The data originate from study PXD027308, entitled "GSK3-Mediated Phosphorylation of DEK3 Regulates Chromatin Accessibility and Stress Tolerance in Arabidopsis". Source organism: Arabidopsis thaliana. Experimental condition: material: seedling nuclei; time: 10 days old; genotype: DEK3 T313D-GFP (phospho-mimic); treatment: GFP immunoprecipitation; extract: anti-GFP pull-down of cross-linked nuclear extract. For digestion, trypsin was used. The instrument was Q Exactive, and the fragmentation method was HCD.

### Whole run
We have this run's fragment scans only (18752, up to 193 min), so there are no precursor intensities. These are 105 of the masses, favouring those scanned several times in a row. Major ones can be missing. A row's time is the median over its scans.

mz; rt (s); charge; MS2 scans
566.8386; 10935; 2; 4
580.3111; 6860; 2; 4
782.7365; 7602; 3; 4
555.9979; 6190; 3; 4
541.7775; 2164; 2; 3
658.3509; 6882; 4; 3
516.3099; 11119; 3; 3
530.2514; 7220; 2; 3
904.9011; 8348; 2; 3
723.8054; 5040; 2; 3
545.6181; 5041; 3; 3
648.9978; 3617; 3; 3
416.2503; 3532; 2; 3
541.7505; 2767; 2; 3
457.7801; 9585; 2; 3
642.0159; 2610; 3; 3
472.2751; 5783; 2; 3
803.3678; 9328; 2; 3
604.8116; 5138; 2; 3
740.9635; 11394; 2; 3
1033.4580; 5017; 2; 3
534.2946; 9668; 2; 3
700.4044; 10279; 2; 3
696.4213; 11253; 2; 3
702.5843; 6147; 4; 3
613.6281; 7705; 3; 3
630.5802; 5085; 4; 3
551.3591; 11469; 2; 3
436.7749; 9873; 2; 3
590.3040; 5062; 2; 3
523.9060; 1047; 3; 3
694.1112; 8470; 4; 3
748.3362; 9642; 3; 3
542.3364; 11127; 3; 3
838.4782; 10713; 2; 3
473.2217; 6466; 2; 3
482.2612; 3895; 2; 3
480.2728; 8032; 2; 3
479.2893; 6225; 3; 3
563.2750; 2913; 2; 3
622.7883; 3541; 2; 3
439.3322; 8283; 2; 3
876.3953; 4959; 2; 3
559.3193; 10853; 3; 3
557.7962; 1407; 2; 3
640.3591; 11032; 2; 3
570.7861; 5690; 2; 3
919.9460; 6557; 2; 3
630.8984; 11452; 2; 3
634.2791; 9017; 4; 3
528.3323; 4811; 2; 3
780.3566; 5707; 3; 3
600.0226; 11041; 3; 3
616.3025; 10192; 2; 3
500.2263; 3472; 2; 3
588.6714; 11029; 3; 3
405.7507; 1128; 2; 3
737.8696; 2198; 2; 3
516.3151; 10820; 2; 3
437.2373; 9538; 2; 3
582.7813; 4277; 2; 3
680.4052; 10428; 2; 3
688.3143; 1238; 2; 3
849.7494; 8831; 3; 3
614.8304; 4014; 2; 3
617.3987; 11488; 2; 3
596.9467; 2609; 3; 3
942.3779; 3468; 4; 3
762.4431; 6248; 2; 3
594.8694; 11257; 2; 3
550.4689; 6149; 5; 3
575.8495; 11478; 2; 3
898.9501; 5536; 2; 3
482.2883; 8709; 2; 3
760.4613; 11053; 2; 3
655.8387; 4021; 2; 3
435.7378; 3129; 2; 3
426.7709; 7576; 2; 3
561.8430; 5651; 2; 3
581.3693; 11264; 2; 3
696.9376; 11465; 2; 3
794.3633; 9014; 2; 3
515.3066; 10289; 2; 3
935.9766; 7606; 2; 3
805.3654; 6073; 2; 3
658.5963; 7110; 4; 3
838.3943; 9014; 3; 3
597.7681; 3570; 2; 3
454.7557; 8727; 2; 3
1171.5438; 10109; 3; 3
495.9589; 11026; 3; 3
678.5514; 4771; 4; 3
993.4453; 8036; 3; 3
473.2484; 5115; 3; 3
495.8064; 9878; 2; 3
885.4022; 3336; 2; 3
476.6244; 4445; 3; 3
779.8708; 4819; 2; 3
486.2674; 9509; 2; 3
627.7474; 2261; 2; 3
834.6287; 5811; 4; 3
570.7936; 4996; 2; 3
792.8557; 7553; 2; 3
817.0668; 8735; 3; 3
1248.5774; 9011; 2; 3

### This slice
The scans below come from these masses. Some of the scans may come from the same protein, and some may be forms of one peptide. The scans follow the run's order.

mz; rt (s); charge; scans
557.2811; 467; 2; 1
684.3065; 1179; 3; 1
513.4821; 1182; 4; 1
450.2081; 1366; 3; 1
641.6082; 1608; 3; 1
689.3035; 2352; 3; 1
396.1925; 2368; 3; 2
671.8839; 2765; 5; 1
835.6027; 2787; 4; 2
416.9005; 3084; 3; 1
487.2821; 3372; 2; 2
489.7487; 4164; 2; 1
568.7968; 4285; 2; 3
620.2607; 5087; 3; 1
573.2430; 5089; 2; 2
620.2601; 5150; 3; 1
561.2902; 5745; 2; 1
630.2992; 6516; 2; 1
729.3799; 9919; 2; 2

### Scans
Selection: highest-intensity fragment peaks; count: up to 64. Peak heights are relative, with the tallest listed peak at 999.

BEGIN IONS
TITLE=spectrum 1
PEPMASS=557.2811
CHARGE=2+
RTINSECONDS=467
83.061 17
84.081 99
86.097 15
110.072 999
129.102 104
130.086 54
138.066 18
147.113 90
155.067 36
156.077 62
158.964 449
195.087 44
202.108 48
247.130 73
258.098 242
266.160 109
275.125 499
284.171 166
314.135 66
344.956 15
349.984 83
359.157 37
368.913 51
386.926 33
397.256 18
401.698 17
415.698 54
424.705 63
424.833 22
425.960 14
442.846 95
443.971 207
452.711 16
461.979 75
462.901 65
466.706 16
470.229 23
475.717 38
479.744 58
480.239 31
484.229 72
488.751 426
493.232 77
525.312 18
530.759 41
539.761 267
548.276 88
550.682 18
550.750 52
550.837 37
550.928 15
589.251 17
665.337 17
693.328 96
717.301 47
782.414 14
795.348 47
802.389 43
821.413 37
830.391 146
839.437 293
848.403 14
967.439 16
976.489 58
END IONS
Peak identities:
110.072 imm H
275.125 b2
488.751 y8^2
839.437 y7
284.171 y2
830.391 b7
266.160 y2-H2O
129.102 y1-H2O
84.081 imm K-NH3
147.113 y1
548.276 prec-H2O^2
247.130 a2
484.229 b8^2
314.135 b3-H2O
479.744 y8-H2O^2
976.489 y8
415.698 b7^2
130.086 y1-NH3
717.301 b6
195.087 internal HG
802.389 a7
475.717 b8-NH3^2
359.157 b6^2
480.239 y8-NH3^2
397.256 y3
525.312 y4
589.251 b5
967.439 b8
86.097 imm L/I
782.414 y6
Peptide: HHGQEQLHK
ID confidence: confident
Not ruled out: none close
Protein: Dehydrin Rab18 (RAB18, P30185)

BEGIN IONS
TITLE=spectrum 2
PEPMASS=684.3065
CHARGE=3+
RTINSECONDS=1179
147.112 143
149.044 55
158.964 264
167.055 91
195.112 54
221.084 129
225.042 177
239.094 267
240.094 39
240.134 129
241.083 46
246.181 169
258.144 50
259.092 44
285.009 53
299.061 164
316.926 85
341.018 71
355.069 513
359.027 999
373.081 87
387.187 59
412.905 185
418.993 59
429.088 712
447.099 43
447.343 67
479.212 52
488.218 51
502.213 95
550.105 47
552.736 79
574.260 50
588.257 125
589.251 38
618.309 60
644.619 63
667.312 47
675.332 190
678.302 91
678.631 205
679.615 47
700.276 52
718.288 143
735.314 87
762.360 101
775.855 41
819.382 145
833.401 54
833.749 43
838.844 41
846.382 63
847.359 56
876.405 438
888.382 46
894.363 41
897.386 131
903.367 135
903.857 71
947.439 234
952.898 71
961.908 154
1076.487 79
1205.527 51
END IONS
Peak identities:
876.405 y10
947.439 y11
678.631 prec-NH3^3
675.332 y7
246.181 y2
961.908 y19^2
819.382 y9
718.288 b6
147.112 y1
903.367 b18^2
897.386 y18^2
240.134 b2-H2O
588.257 b10^2
762.360 y8
502.213 b4
678.302 prec-H2O^3
552.736 b9^2
1076.487 y12
952.898 b19^2
846.382 b7
618.309 y6
387.187 b3
479.212 b8-H2O^2
700.276 b6-H2O
1205.527 y13
488.218 b8^2
258.144 b2
667.312 y14^2
241.083 internal EE-H2O
888.382 y18-H2O^2
259.092 internal EE
838.844 b17^2
894.363 b18-H2O^2
589.251 b5
Peptide: KEEDSEKEEAGGSGGGEEVK
ID confidence: confident
Not ruled out: none close
Protein: DEK domain-containing chromatin-associated protein 3 (DEK3, Q9SUA1)

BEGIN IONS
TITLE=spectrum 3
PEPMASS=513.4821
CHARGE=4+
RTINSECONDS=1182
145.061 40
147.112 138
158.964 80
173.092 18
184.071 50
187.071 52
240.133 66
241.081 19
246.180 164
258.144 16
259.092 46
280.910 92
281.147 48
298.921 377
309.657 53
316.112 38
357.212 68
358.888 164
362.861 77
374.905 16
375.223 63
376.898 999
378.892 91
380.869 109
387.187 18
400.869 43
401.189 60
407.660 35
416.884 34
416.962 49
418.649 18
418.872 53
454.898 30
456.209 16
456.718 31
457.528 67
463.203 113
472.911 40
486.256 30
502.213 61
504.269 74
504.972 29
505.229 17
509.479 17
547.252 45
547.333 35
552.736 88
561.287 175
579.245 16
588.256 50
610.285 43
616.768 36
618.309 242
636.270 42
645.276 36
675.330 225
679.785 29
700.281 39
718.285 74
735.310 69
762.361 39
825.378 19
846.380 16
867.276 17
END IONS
The same neutral mass as scan 2, in a different charge state and at about the same time. Recurring here: that scan's b7, b9^2, b10^2, y1, y2, y6, y7 and y8.
Peak identities:
618.309 y6
675.330 y7
561.287 y5
246.180 y2
147.112 y1
552.736 b9^2
504.269 y4
718.285 b6
357.212 y3-H2O
240.133 b2-H2O
375.223 y3
502.213 b4
401.189 y9-H2O^2
309.657 y6^2
588.256 b10^2
281.147 y5^2
636.270 b12-H2O^2
700.281 b6-H2O
762.361 y8
316.112 internal GEE
645.276 b12^2
616.768 b11^2
486.256 y4-H2O
679.785 b13-H2O^2
387.187 b3
846.380 b7
258.144 b2
579.245 b10-H2O^2
Peptide: KEEDSEKEEAGGSGGGEEVK
ID confidence: confident
Not ruled out: none close
Protein: DEK domain-containing chromatin-associated protein 3 (DEK3, Q9SUA1)

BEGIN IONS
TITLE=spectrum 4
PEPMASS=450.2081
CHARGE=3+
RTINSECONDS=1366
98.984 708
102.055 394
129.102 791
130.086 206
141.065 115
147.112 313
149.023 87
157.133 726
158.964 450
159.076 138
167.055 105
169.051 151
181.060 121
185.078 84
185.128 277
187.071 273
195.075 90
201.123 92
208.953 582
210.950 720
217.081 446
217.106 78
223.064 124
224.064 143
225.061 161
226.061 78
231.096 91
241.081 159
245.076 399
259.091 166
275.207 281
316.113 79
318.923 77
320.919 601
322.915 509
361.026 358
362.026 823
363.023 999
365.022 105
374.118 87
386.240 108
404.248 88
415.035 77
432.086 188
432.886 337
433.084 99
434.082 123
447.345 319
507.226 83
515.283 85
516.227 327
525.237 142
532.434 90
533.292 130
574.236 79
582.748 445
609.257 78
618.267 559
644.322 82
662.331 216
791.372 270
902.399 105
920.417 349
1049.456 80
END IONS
Peak identities:
129.102 y1-H2O
157.133 a2
618.267 y10^2
582.748 y9^2
102.055 imm E
920.417 y7
516.227 y8-H2O^2
147.112 y1
275.207 y2
185.128 b2
791.372 y6
662.331 y5
130.086 y1-NH3
525.237 y8^2
533.292 y4
386.240 y3-H2O
902.399 y7-H2O
404.248 y3
374.118 internal DEE
515.283 y4-H2O
644.322 y5-H2O
1049.456 y8
316.113 internal ADE
574.236 y9-NH3^2
609.257 y10-H2O^2
Peptide: LADEEEEEEKK
ID confidence: confident
Not ruled out: none close
Protein: DEK domain-containing chromatin-associated protein 3 (DEK3, Q9SUA1)

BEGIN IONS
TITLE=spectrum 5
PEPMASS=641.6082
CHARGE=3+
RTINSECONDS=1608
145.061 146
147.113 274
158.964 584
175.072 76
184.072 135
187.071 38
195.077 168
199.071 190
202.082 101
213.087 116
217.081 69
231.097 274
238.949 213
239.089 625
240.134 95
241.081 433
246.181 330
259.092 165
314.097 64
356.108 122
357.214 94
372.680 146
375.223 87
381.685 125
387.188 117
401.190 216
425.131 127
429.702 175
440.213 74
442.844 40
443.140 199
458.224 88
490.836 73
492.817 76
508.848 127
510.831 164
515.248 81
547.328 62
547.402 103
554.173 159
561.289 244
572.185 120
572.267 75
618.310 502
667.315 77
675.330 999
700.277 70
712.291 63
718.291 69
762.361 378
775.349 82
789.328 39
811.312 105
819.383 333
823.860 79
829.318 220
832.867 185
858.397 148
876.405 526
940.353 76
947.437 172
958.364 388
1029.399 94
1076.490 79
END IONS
Relative to scan 2, the neutral mass is about 128.09 Da lighter. Recurring here: scan 2's y6, y7, y8, y9, y10, y11, y12 and y14^2. Shifted by that mass: scan 2's b3 to 259.092 (b2 here), b7 to 718.291 (b6 here).
Peak identities:
675.330 y7
876.405 y10
618.310 y6
241.081 b2-H2O
958.364 b8-H2O
762.361 y8
819.383 y9
246.181 y2
147.113 y1
231.097 a2
561.289 y5
829.318 b7-H2O
401.190 y9-H2O^2
443.140 b4-H2O
199.071 internal SE-H2O
832.867 y17^2
429.702 y10-H2O^2
947.437 y11
259.092 b2
858.397 y10-H2O
372.680 y8-H2O^2
145.061 internal GS
184.072 internal GGS-H2O
381.685 y8^2
356.108 b3-H2O
572.185 b5-H2O
387.188 internal EKE
202.082 internal GGS
357.214 y3-H2O
1029.399 b9-H2O
458.224 internal KEEA
375.223 y3
775.349 y16^2
823.860 y17-H2O^2
1076.490 y12
667.315 y14^2
700.277 b6-H2O
718.291 b6
217.081 internal SE
187.071 internal GE
Peptide: EEDSEKEEAGGSGGGEEVK
ID confidence: confident
Not ruled out: none close
Protein: DEK domain-containing chromatin-associated protein 3 (DEK3, Q9SUA1)

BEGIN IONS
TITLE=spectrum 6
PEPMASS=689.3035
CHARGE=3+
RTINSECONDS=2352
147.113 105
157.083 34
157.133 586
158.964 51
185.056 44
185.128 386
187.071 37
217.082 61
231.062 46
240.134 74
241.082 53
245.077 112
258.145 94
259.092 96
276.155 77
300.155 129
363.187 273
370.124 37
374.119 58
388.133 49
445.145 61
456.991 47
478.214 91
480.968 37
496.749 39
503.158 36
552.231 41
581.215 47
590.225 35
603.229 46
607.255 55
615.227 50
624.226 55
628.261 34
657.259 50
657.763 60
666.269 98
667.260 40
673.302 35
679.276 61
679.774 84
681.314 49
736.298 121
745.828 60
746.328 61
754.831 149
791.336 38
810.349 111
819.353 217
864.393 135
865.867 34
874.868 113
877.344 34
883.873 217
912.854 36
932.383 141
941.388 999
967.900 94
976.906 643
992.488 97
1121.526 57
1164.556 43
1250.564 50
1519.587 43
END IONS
Relative to scan 4, this peptide measures about 717.29 Da heavier. The peaks in common include that scan's b2 and y1. Shifted by that mass, divided by the ion's charge: scan 4's y2 to 992.488 (y8 here), y3 to 1121.526 (y9 here), y4 to 1250.564 (y10 here), y8^2 to 883.873 (y14^2 here), y9^2 to 941.388 (y15^2 here).
Peak identities:
941.388 y15^2
976.906 y16^2
157.133 a2
185.128 b2
363.187 y3
883.873 y14^2
819.353 y13^2
754.831 y12^2
932.383 y15-H2O^2
864.393 y7
300.155 b3
736.298 y6
874.868 y14-H2O^2
245.077 internal DE
810.349 y13-H2O^2
147.113 y1
992.488 y8
259.092 internal EE
967.900 y16-H2O^2
258.145 y2-H2O
478.214 y4
276.155 y2
217.082 internal SE
746.328 y12-H2O^2 M+1
745.828 y12-H2O^2
374.119 internal DEE
1121.526 y9
607.255 y5
241.082 internal EE-H2O
1250.564 y10
388.133 internal EEE
496.749 y8^2
187.071 internal AD
370.124 internal EEE-H2O
503.158 internal DEEE
590.225 y5-NH3
Peptide: LADEEEEEEKKEEDSEK
ID confidence: confident
Not ruled out: none close
Protein: DEK domain-containing chromatin-associated protein 3 (DEK3, Q9SUA1)

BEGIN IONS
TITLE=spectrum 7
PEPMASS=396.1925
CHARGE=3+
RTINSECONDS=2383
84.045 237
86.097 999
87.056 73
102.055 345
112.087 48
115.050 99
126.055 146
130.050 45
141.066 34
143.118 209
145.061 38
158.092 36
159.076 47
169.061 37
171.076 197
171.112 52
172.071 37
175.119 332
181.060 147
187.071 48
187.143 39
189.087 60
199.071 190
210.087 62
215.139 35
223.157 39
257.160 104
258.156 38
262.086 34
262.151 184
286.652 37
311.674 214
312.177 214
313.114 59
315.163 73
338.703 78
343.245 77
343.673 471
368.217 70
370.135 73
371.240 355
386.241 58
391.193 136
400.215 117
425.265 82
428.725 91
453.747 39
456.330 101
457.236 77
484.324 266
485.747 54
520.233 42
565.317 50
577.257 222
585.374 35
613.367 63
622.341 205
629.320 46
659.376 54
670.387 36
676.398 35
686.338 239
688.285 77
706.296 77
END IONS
Peak identities:
86.097 imm L/I
343.673 y6^2
102.055 a1
175.119 y1
686.338 y6
84.045 imm E-H2O
311.674 y6-CH4SO^2
312.177 y2
143.118 internal GL-CO
622.341 y6-CH4SO
199.071 b2-H2O
400.215 y7^2
115.050 internal GG
428.725 y8^2
425.265 y3
457.236 y9^2
315.163 y5^2
370.135 b5-H2O
87.056 internal GG-CO
368.217 y7-CH4SO^2
189.087 a2
313.114 b4-H2O
485.747 y10^2
171.112 internal GL
565.317 y5-CH4SO
112.087 imm R-NH3
629.320 y5
453.747 y10-CH4SO^2
145.061 internal SG
286.652 y4^2
172.071 internal GGG
158.092 y1-NH3
262.086 internal GGM(+15.99)
Peptide: ESGGGLGGM(+15.99)LHR
ID confidence: confident
Not ruled out: none close
Protein: Dehydrin Rab18 (RAB18, P30185)

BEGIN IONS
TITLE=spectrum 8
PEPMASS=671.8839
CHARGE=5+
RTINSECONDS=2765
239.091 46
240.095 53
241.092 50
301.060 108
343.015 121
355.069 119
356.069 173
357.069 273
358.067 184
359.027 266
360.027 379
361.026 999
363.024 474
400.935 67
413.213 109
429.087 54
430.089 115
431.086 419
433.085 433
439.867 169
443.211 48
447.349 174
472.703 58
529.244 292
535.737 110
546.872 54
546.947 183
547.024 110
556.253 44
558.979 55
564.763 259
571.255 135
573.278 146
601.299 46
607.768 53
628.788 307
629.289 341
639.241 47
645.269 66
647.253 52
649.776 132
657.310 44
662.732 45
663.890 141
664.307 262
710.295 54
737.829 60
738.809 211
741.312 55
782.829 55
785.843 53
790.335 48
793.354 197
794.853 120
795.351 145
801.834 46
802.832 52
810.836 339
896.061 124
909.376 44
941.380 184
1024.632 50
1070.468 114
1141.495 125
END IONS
Peak identities:
629.289 b12^2 M+1
810.836 y16^2
628.788 b12^2
529.244 b10^2
664.307 b13^2
564.763 b11^2
738.809 y14^2
793.354 y7
941.380 y19^2
795.351 b16^2 M+1
571.255 y11^2
1141.495 y11
794.853 b16^2
1070.468 y10
535.737 y10^2
413.213 y3
737.829 b14^2
710.295 y13^2
785.843 b16-H2O^2
443.211 b13^3
801.834 y16-H2O^2
909.376 y19-CH4SO^2
657.310 b6
556.253 b11-NH3^2
Peptide: LPGHHDQSGQAQAM(+15.99)GGM(+15.99)GSGYDAGGYGGEHHEK
ID confidence: fairly confident
Not ruled out: none close
Protein: Dehydrin Rab18 (RAB18, P30185)

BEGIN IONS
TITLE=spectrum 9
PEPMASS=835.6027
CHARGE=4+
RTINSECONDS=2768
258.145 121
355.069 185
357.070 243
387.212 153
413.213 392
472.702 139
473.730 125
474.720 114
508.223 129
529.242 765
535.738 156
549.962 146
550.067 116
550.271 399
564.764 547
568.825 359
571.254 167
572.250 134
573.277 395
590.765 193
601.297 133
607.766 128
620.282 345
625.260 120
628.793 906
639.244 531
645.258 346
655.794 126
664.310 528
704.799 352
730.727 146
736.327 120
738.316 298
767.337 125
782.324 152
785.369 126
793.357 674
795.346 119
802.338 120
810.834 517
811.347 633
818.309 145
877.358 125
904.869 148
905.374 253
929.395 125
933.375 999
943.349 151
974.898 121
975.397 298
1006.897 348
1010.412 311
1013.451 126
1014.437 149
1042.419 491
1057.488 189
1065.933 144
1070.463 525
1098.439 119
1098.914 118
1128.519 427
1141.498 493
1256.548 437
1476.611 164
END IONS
Compared with scan 8, the neutral mass is about 16.00 Da lighter. The peaks in common include scan 8's b13^2, y3, y7, y10, y10^2, y11, y11^2 and y16^2. Shifted by that mass, divided by the ion's charge: that scan's y19^2 to 933.375.
Peak identities:
933.375 y19^2
628.793 b12^2
529.242 b10^2
793.357 y7
564.764 b11^2
664.310 b13^2
1070.463 y10
810.834 y16^2
1141.498 y11
1128.519 b11
550.271 y4
413.213 y3
1006.897 y20^2
620.282 b12-NH3^2
905.374 y18^2 M+1
1057.488 b10
571.254 y11^2
1476.611 y14
535.738 y10^2
387.212 b4-H2O
782.324 y15^2
904.869 y18^2
1013.451 y9
655.794 b13-NH3^2
785.369 b7
258.145 y2-H2O
974.898 y20-CH4SO^2
736.327 y6
Peptide: LPGHHDQSGQAQAM(+15.99)GGMGSGYDAGGYGGEHHEK
ID confidence: fairly confident
Not ruled out: none close
Protein: Dehydrin Rab18 (RAB18, P30185)

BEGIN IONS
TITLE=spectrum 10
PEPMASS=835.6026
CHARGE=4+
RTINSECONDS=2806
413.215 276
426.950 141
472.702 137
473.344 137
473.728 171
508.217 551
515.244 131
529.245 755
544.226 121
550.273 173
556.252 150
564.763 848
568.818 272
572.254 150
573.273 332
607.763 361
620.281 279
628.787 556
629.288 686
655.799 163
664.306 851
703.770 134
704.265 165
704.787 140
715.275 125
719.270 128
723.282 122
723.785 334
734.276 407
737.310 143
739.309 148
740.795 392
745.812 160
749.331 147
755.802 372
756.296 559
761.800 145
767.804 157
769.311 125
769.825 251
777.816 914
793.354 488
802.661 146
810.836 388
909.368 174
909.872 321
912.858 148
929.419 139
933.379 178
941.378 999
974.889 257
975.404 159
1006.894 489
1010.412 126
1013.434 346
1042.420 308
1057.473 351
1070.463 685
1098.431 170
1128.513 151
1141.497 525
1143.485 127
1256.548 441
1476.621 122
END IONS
The same precursor as scan 9. A modification may sit on another residue here, which would move the fragments between the two sites. Recurring here: scan 9's y4, y7, y9, y10, y11, y14, y16^2 and y20^2.
Peak identities:
941.378 y19^2
664.306 b13^2
564.763 b11^2
529.245 b10^2
629.288 b12^2 M+1
1070.463 y10
628.787 b12^2
1141.497 y11
1006.894 y20^2
793.354 y7
1256.548 y12
810.836 y16^2
1057.473 b10
1013.434 y9
1042.420 b21^2
620.281 b12-NH3^2
413.215 y3
974.889 y20-CH4SO^2
933.379 y28^3
550.273 y4
655.799 b13-NH3^2
1128.513 b11
556.252 b11-NH3^2
912.858 y18^2
749.331 b15-H2O^2
929.419 b9
1476.621 y14
544.226 internal PGHHD
Peptide: LPGHHDQSGQAQAMGGM(+15.99)GSGYDAGGYGGEHHEK
ID confidence: fairly confident
Not ruled out: LPGHHDQSGQAQAM(+15.99)GGMGSGYDAGGYGGEHHEK (doubtful)
Protein: Dehydrin Rab18 (RAB18, P30185)

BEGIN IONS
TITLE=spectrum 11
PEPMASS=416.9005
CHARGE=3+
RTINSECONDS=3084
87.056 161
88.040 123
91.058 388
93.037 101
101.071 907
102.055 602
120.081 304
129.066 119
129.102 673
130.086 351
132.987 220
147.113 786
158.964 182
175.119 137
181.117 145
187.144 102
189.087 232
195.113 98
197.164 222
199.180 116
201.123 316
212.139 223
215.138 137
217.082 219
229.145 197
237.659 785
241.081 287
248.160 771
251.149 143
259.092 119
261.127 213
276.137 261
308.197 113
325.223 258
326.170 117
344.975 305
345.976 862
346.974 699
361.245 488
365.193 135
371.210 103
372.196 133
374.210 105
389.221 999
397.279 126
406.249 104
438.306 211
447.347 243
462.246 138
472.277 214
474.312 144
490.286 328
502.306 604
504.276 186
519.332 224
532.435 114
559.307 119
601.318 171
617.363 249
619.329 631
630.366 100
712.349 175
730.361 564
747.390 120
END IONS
Peak identities:
389.221 b3
101.071 imm Q
147.113 y1
248.160 y2
129.102 y1-H2O
619.329 y5
502.306 b4
102.055 imm E
730.361 y6-NH3
361.245 y3
130.086 y1-NH3
490.286 y4
276.137 b2
325.223 b3-CH4SO
212.139 b2-CH4SO
472.277 y4-H2O
438.306 b4-CH4SO
601.318 y5-H2O
474.312 a4
365.193 y6-H2O^2
372.196 b3-NH3
747.390 y6
374.210 internal M(+15.99)II
371.210 b3-H2O
630.366 b5
195.113 b3^2
Peptide: KM(+15.99)IIQEELTK
ID confidence: confident
Not ruled out: none close
Protein: DEK domain-containing chromatin-associated protein 3 (DEK3, Q9SUA1)

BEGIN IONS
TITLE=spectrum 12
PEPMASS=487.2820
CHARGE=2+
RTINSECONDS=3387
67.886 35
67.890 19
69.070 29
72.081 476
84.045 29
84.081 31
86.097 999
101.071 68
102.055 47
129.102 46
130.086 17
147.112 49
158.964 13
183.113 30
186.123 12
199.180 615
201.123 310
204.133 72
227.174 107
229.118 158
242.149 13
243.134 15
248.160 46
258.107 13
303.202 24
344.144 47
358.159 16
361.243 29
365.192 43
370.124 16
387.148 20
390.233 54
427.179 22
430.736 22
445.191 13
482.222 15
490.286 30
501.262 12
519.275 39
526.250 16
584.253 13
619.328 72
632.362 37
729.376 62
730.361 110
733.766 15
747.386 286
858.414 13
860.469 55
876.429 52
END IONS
Against scan 11, this peptide measures about 275.13 Da lighter. Recurring here: scan 11's y1, y2, y3, y4, y5 and y6. Moved by the same mass: scan 11's b4 to 227.174 (b2 here).
Peak identities:
86.097 imm L/I
199.180 a2
747.386 y6
730.361 y6-NH3
227.174 b2
619.328 y5
101.071 imm Q
729.376 y6-H2O
860.469 y7
147.112 y1
102.055 imm E
248.160 y2
129.102 y1-H2O
365.192 y6-H2O^2
84.081 imm K-NH3
490.286 y4
84.045 imm E-H2O
361.243 y3
430.736 y7^2
387.148 internal QEE
130.086 y1-NH3
243.134 internal EL
258.107 internal QE
242.149 internal IQ
Peptide: IIQEELTK
ID confidence: confident
Not ruled out: none close
Protein: DEK domain-containing chromatin-associated protein 3 (DEK3, Q9SUA1)

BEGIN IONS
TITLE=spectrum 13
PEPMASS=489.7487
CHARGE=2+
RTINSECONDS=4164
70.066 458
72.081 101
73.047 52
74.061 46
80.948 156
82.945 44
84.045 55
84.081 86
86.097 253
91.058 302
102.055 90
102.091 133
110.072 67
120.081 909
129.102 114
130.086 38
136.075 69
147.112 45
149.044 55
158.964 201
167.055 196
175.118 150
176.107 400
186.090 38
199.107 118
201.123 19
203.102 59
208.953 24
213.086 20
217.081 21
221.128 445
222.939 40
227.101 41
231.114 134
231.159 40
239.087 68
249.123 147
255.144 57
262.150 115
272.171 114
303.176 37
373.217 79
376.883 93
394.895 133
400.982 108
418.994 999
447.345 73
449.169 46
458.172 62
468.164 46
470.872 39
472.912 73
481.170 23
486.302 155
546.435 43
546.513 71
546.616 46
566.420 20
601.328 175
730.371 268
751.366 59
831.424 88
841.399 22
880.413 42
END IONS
Peak identities:
120.081 imm F
70.066 imm P
221.128 a2
730.371 y6
86.097 imm L/I
601.328 y5
486.302 y4
175.118 y1
249.123 b2
231.114 b2-H2O
199.107 internal TP
272.171 y2
102.055 imm E
831.424 y7
373.217 y3
255.144 y2-NH3
84.045 imm E-H2O
74.061 imm T
Peptide: FTEDLTPR
ID confidence: confident
Not ruled out: none close
Protein: DEK domain-containing chromatin-associated protein 3 (DEK3, Q9SUA1)

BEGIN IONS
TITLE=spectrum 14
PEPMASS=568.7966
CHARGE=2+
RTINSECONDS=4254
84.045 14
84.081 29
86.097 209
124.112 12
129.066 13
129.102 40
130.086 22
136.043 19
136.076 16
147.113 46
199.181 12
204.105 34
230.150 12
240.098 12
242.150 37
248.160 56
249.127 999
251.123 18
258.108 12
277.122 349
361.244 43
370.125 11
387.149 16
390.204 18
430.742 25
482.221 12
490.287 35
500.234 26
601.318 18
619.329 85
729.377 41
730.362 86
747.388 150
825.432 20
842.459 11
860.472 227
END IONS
Relative to scan 12, the neutral mass is about 163.03 Da heavier. Recurring here: scan 12's y1, y2, y3, y4, y5, y6, y7 and y7^2. Shifted by that mass: scan 12's b2 to 390.204 (b3 here).
Peak identities:
249.127 a2
277.122 b2
860.472 y7
86.097 imm L/I
747.388 y6
730.362 y6-NH3
619.329 y5
248.160 y2
147.113 y1
361.244 y3
729.377 y6-H2O
129.102 y1-H2O
242.150 internal IQ
490.287 y4
84.081 imm K-NH3
500.234 internal IQEE
430.742 y7^2
130.086 y1-NH3
136.043 a1
390.204 b3
601.318 y5-H2O
387.149 internal QEE
84.045 imm E-H2O
240.098 internal QE-H2O
230.150 y2-H2O
258.108 internal QE
842.459 y7-H2O
Peptide: M(+31.99)IIQEELTK
ID confidence: fairly confident
Not ruled out: none close
Protein: DEK domain-containing chromatin-associated protein 3 (DEK3, Q9SUA1)

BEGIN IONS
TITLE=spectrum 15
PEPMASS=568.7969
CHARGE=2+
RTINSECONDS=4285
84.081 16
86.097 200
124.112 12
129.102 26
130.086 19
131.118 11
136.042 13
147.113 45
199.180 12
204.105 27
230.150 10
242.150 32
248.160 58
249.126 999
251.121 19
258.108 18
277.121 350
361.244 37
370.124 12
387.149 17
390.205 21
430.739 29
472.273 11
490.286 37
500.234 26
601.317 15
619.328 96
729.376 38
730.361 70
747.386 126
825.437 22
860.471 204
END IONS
Same precursor as scan 14. Shared peaks include that scan's y1, y2, y3, y4, y5, y6, y7 and y7^2.
Peak identities:
249.126 a2
277.121 b2
860.471 y7
86.097 imm L/I
747.386 y6
619.328 y5
730.361 y6-NH3
248.160 y2
147.113 y1
729.376 y6-H2O
490.286 y4
361.244 y3
242.150 internal IQ
430.739 y7^2
129.102 y1-H2O
500.234 internal IQEE
390.205 b3
130.086 y1-NH3
258.108 internal QE
387.149 internal QEE
84.081 imm K-NH3
601.317 y5-H2O
136.042 a1
472.273 y4-H2O
230.150 y2-H2O
Peptide: M(+31.99)IIQEELTK
ID confidence: fairly confident
Not ruled out: none close
Protein: DEK domain-containing chromatin-associated protein 3 (DEK3, Q9SUA1)

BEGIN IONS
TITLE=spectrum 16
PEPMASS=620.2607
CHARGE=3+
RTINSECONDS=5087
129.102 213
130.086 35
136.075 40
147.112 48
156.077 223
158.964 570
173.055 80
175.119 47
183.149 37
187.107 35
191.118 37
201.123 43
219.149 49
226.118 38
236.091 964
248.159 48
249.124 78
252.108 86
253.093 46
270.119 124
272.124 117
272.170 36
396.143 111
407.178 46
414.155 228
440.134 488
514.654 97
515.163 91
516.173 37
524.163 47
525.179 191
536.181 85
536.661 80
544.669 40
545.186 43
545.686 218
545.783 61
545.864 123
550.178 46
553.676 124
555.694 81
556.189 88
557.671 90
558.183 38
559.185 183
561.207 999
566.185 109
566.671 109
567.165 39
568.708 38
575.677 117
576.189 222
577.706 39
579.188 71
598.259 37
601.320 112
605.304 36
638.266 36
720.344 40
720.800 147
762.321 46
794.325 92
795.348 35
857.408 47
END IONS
Peak identities:
561.207 b10-H2O^2
156.077 y1
720.800 y12^2
270.119 y2
272.124 b3
794.325 y13^2
252.108 y2-H2O
173.055 b2
857.408 y7
253.093 y2-NH3
407.178 y3
720.344 y6
Peptide: GDVFTC[+45.9877]SVM[+15.9949]HEALHNH
ID confidence: fairly confident
Not ruled out: none close

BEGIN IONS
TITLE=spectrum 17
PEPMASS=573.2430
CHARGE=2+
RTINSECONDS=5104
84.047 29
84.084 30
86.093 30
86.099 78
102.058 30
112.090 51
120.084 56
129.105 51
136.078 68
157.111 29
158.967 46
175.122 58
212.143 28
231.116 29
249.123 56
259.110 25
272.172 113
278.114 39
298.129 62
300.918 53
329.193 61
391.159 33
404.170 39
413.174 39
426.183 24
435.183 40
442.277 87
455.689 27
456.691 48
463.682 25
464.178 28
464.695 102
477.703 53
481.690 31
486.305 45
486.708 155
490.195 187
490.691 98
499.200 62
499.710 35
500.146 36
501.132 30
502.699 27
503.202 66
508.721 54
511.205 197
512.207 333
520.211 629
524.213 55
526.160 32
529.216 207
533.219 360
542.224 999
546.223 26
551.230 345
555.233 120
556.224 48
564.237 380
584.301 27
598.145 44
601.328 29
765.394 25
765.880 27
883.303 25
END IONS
Compared with scan 13, this peptide measures about 166.99 Da heavier. Recurring here: scan 13's y1, y2, y4 and y5.
Peak identities:
564.237 prec-H2O^2
272.172 y2
86.099 imm L/I
175.122 y1
120.084 imm F
249.123 a2
508.721 y8^2
486.305 y4
435.183 y7^2
499.710 y8-H2O^2
601.328 y5
584.301 y5-NH3
259.110 b2-H2O
426.183 y7-H2O^2
Peptide: EFTEDLTPR + a calcium ion in place of two protons (+37.947 Da) (site open)
ID confidence: leaning
Not ruled out: none close
Protein: DEK domain-containing chromatin-associated protein 3 (DEK3, Q9SUA1), if the peptide is right

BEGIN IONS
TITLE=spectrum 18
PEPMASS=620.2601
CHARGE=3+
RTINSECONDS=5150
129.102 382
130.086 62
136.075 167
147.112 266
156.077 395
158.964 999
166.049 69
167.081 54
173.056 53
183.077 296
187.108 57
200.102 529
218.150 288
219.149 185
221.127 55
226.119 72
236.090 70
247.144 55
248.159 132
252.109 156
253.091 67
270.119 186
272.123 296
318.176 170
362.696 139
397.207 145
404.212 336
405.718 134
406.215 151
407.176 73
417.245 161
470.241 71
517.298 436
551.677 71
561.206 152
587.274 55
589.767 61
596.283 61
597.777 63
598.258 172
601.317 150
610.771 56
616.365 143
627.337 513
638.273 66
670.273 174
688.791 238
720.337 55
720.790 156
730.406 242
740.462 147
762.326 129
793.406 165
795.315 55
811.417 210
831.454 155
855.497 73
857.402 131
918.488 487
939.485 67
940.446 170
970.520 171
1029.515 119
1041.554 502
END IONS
Same precursor as scan 16. Recurring here: scan 16's b2, b3, y1, y2, y3, y6, y7 and y12^2.
Peak identities:
156.077 y1
272.123 b3
688.791 y12-CH4SO^2
270.119 y2
670.273 y11^2
252.109 y2-H2O
720.790 y12^2
561.206 b10-H2O^2
857.402 y7
407.176 y3
253.091 y2-NH3
638.273 y11-CH4SO^2
795.315 b14^2
720.337 y6
173.056 b2
Peptide: GDVFTC[+45.9877]SVM[+15.9949]HEALHNH
ID confidence: fairly confident
Not ruled out: none close

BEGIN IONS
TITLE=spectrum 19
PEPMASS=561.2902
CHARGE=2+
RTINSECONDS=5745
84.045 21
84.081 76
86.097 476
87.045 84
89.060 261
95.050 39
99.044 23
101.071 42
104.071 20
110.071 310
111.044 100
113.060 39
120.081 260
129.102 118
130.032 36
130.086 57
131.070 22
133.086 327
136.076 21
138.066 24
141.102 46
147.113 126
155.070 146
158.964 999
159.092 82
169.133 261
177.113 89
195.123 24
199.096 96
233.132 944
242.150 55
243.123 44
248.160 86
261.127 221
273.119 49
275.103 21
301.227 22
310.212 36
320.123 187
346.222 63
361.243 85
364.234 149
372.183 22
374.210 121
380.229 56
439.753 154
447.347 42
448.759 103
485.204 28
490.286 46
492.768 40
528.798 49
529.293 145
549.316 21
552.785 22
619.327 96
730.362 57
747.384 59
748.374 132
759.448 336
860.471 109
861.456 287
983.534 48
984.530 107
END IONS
Compared with scan 11, this peptide measures about 127.11 Da lighter. Recurring here: that scan's y1, y2, y3, y4 and y5.
Peak identities:
233.132 a2
86.097 imm L/I
861.456 y7
261.127 b2
529.293 prec-CH4SO^2
748.374 y6
147.113 y1
374.210 b3
129.102 y1-H2O
619.327 y5
248.160 y2
361.243 y3
84.081 imm K-NH3
130.086 y1-NH3
730.362 y6-H2O
490.286 y4
310.212 b3-CH4SO
84.045 imm E-H2O
Peptide: M(+15.99)IIQ(+0.98)EELTK
ID confidence: confident
Not ruled out: none close
Protein: DEK domain-containing chromatin-associated protein 3 (DEK3, Q9SUA1)

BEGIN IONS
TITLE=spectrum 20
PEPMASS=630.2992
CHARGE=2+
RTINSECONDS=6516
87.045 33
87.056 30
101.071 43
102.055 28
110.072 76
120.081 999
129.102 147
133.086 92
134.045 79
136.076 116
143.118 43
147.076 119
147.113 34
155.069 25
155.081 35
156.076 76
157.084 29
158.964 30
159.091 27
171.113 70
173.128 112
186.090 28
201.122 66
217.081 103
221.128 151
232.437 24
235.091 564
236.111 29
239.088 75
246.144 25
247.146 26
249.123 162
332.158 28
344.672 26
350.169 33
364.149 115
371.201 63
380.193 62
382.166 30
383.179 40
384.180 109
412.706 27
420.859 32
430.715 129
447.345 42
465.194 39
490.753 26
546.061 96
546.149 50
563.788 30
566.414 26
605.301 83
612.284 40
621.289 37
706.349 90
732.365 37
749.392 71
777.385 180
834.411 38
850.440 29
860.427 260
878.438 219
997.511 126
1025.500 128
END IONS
Peak identities:
120.081 imm F
235.091 y2
860.427 b8-H2O
878.438 b8
777.385 b7
249.123 internal TF
221.128 internal TF-CO
430.715 b8-H2O^2
1025.500 b9
997.511 a9
364.149 y3-H2O
217.081 y2-H2O
706.349 b6
605.301 b5
134.045 y1
749.392 a7
371.201 b3
380.193 b7-H2O^2
465.194 y4-H2O
621.289 prec-H2O^2
350.169 internal TFT
850.440 a8
332.158 internal TFT-H2O
344.672 b6-H2O^2
Peptide: RVDFSTATFTD
ID confidence: confident
Not ruled out: none close
Protein: DEK domain-containing chromatin-associated protein 3 (DEK3, Q9SUA1)

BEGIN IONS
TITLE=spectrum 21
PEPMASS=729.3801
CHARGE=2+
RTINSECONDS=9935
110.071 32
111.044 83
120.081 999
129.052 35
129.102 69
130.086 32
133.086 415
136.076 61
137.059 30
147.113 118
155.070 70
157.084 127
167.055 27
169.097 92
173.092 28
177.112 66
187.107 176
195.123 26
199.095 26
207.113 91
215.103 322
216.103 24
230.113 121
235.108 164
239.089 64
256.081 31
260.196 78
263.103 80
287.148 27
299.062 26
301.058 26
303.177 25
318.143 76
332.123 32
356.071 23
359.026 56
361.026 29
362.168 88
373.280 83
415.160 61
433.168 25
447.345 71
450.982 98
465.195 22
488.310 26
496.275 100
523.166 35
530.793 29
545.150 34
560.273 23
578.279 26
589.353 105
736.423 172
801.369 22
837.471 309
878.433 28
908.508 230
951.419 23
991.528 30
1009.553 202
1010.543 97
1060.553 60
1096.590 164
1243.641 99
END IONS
Peak identities:
120.081 imm F
215.103 b2
837.471 y7
908.508 y8
1009.553 y9
187.107 a2
736.423 y6
235.108 internal FS
1096.590 y10
147.113 y1
589.353 y5
496.275 y9-H2O^2
1243.641 y11
207.113 internal FS-CO
362.168 b3
373.280 y3
263.103 internal DF
260.196 y2
129.102 y1-H2O
130.086 y1-NH3
173.092 internal TA
488.310 y4
465.195 internal TFTD
Peptide: VDFSTATFTDILK
ID confidence: confident
Not ruled out: none close
Protein: DEK domain-containing chromatin-associated protein 3 (DEK3, Q9SUA1)

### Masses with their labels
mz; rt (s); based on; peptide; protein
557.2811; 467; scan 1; HHGQEQLHK; RAB18
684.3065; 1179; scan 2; KEEDSEKEEAGGSGGGEEVK; DEK3
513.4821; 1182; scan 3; KEEDSEKEEAGGSGGGEEVK; DEK3
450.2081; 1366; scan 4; LADEEEEEEKK; DEK3
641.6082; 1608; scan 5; EEDSEKEEAGGSGGGEEVK; DEK3
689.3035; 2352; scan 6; LADEEEEEEKKEEDSEK; DEK3
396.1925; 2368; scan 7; ESGGGLGGM(+15.99)LHR; RAB18
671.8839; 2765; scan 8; LPGHHDQSGQAQAM(+15.99)GGM(+15.99)GSGYDAGGYGGEHHEK; RAB18
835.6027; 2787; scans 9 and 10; LPGHHDQSGQAQAM(+15.99)GGMGSGYDAGGYGGEHHEK; RAB18
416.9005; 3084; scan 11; KM(+15.99)IIQEELTK; DEK3
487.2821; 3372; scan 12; IIQEELTK; DEK3
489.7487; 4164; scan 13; FTEDLTPR; DEK3
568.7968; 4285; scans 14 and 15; M(+31.99)IIQEELTK; DEK3
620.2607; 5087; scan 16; GDVFTC[+45.9877]SVM[+15.9949]HEALHNH; -
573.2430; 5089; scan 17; EFTEDLTPR with a calcium ion in place of two protons (+37.947 Da) (unlocalised) (uncertain); DEK3, if the peptide is right
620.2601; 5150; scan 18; GDVFTC[+45.9877]SVM[+15.9949]HEALHNH; -
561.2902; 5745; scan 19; M(+15.99)IIQ(+0.98)EELTK; DEK3
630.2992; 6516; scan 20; RVDFSTATFTD; DEK3
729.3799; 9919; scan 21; VDFSTATFTDILK; DEK3

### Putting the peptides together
- Scans 1, 7, 8, 9 and 10: 3 peptides of Dehydrin Rab18 (RAB18, P30185). These scans cover residues 88-108 and 138-170 of its 186 residues.
- Scans 2, 3, 4, 5, 6, 11, 12, 13, 14, 15, 19, 20 and 21: 10 peptides of DEK domain-containing chromatin-associated protein 3 (DEK3, Q9SUA1). These scans cover residues 692-705, 711-718 and 723-762 of its 763 residues. Scan 17 may belong here too.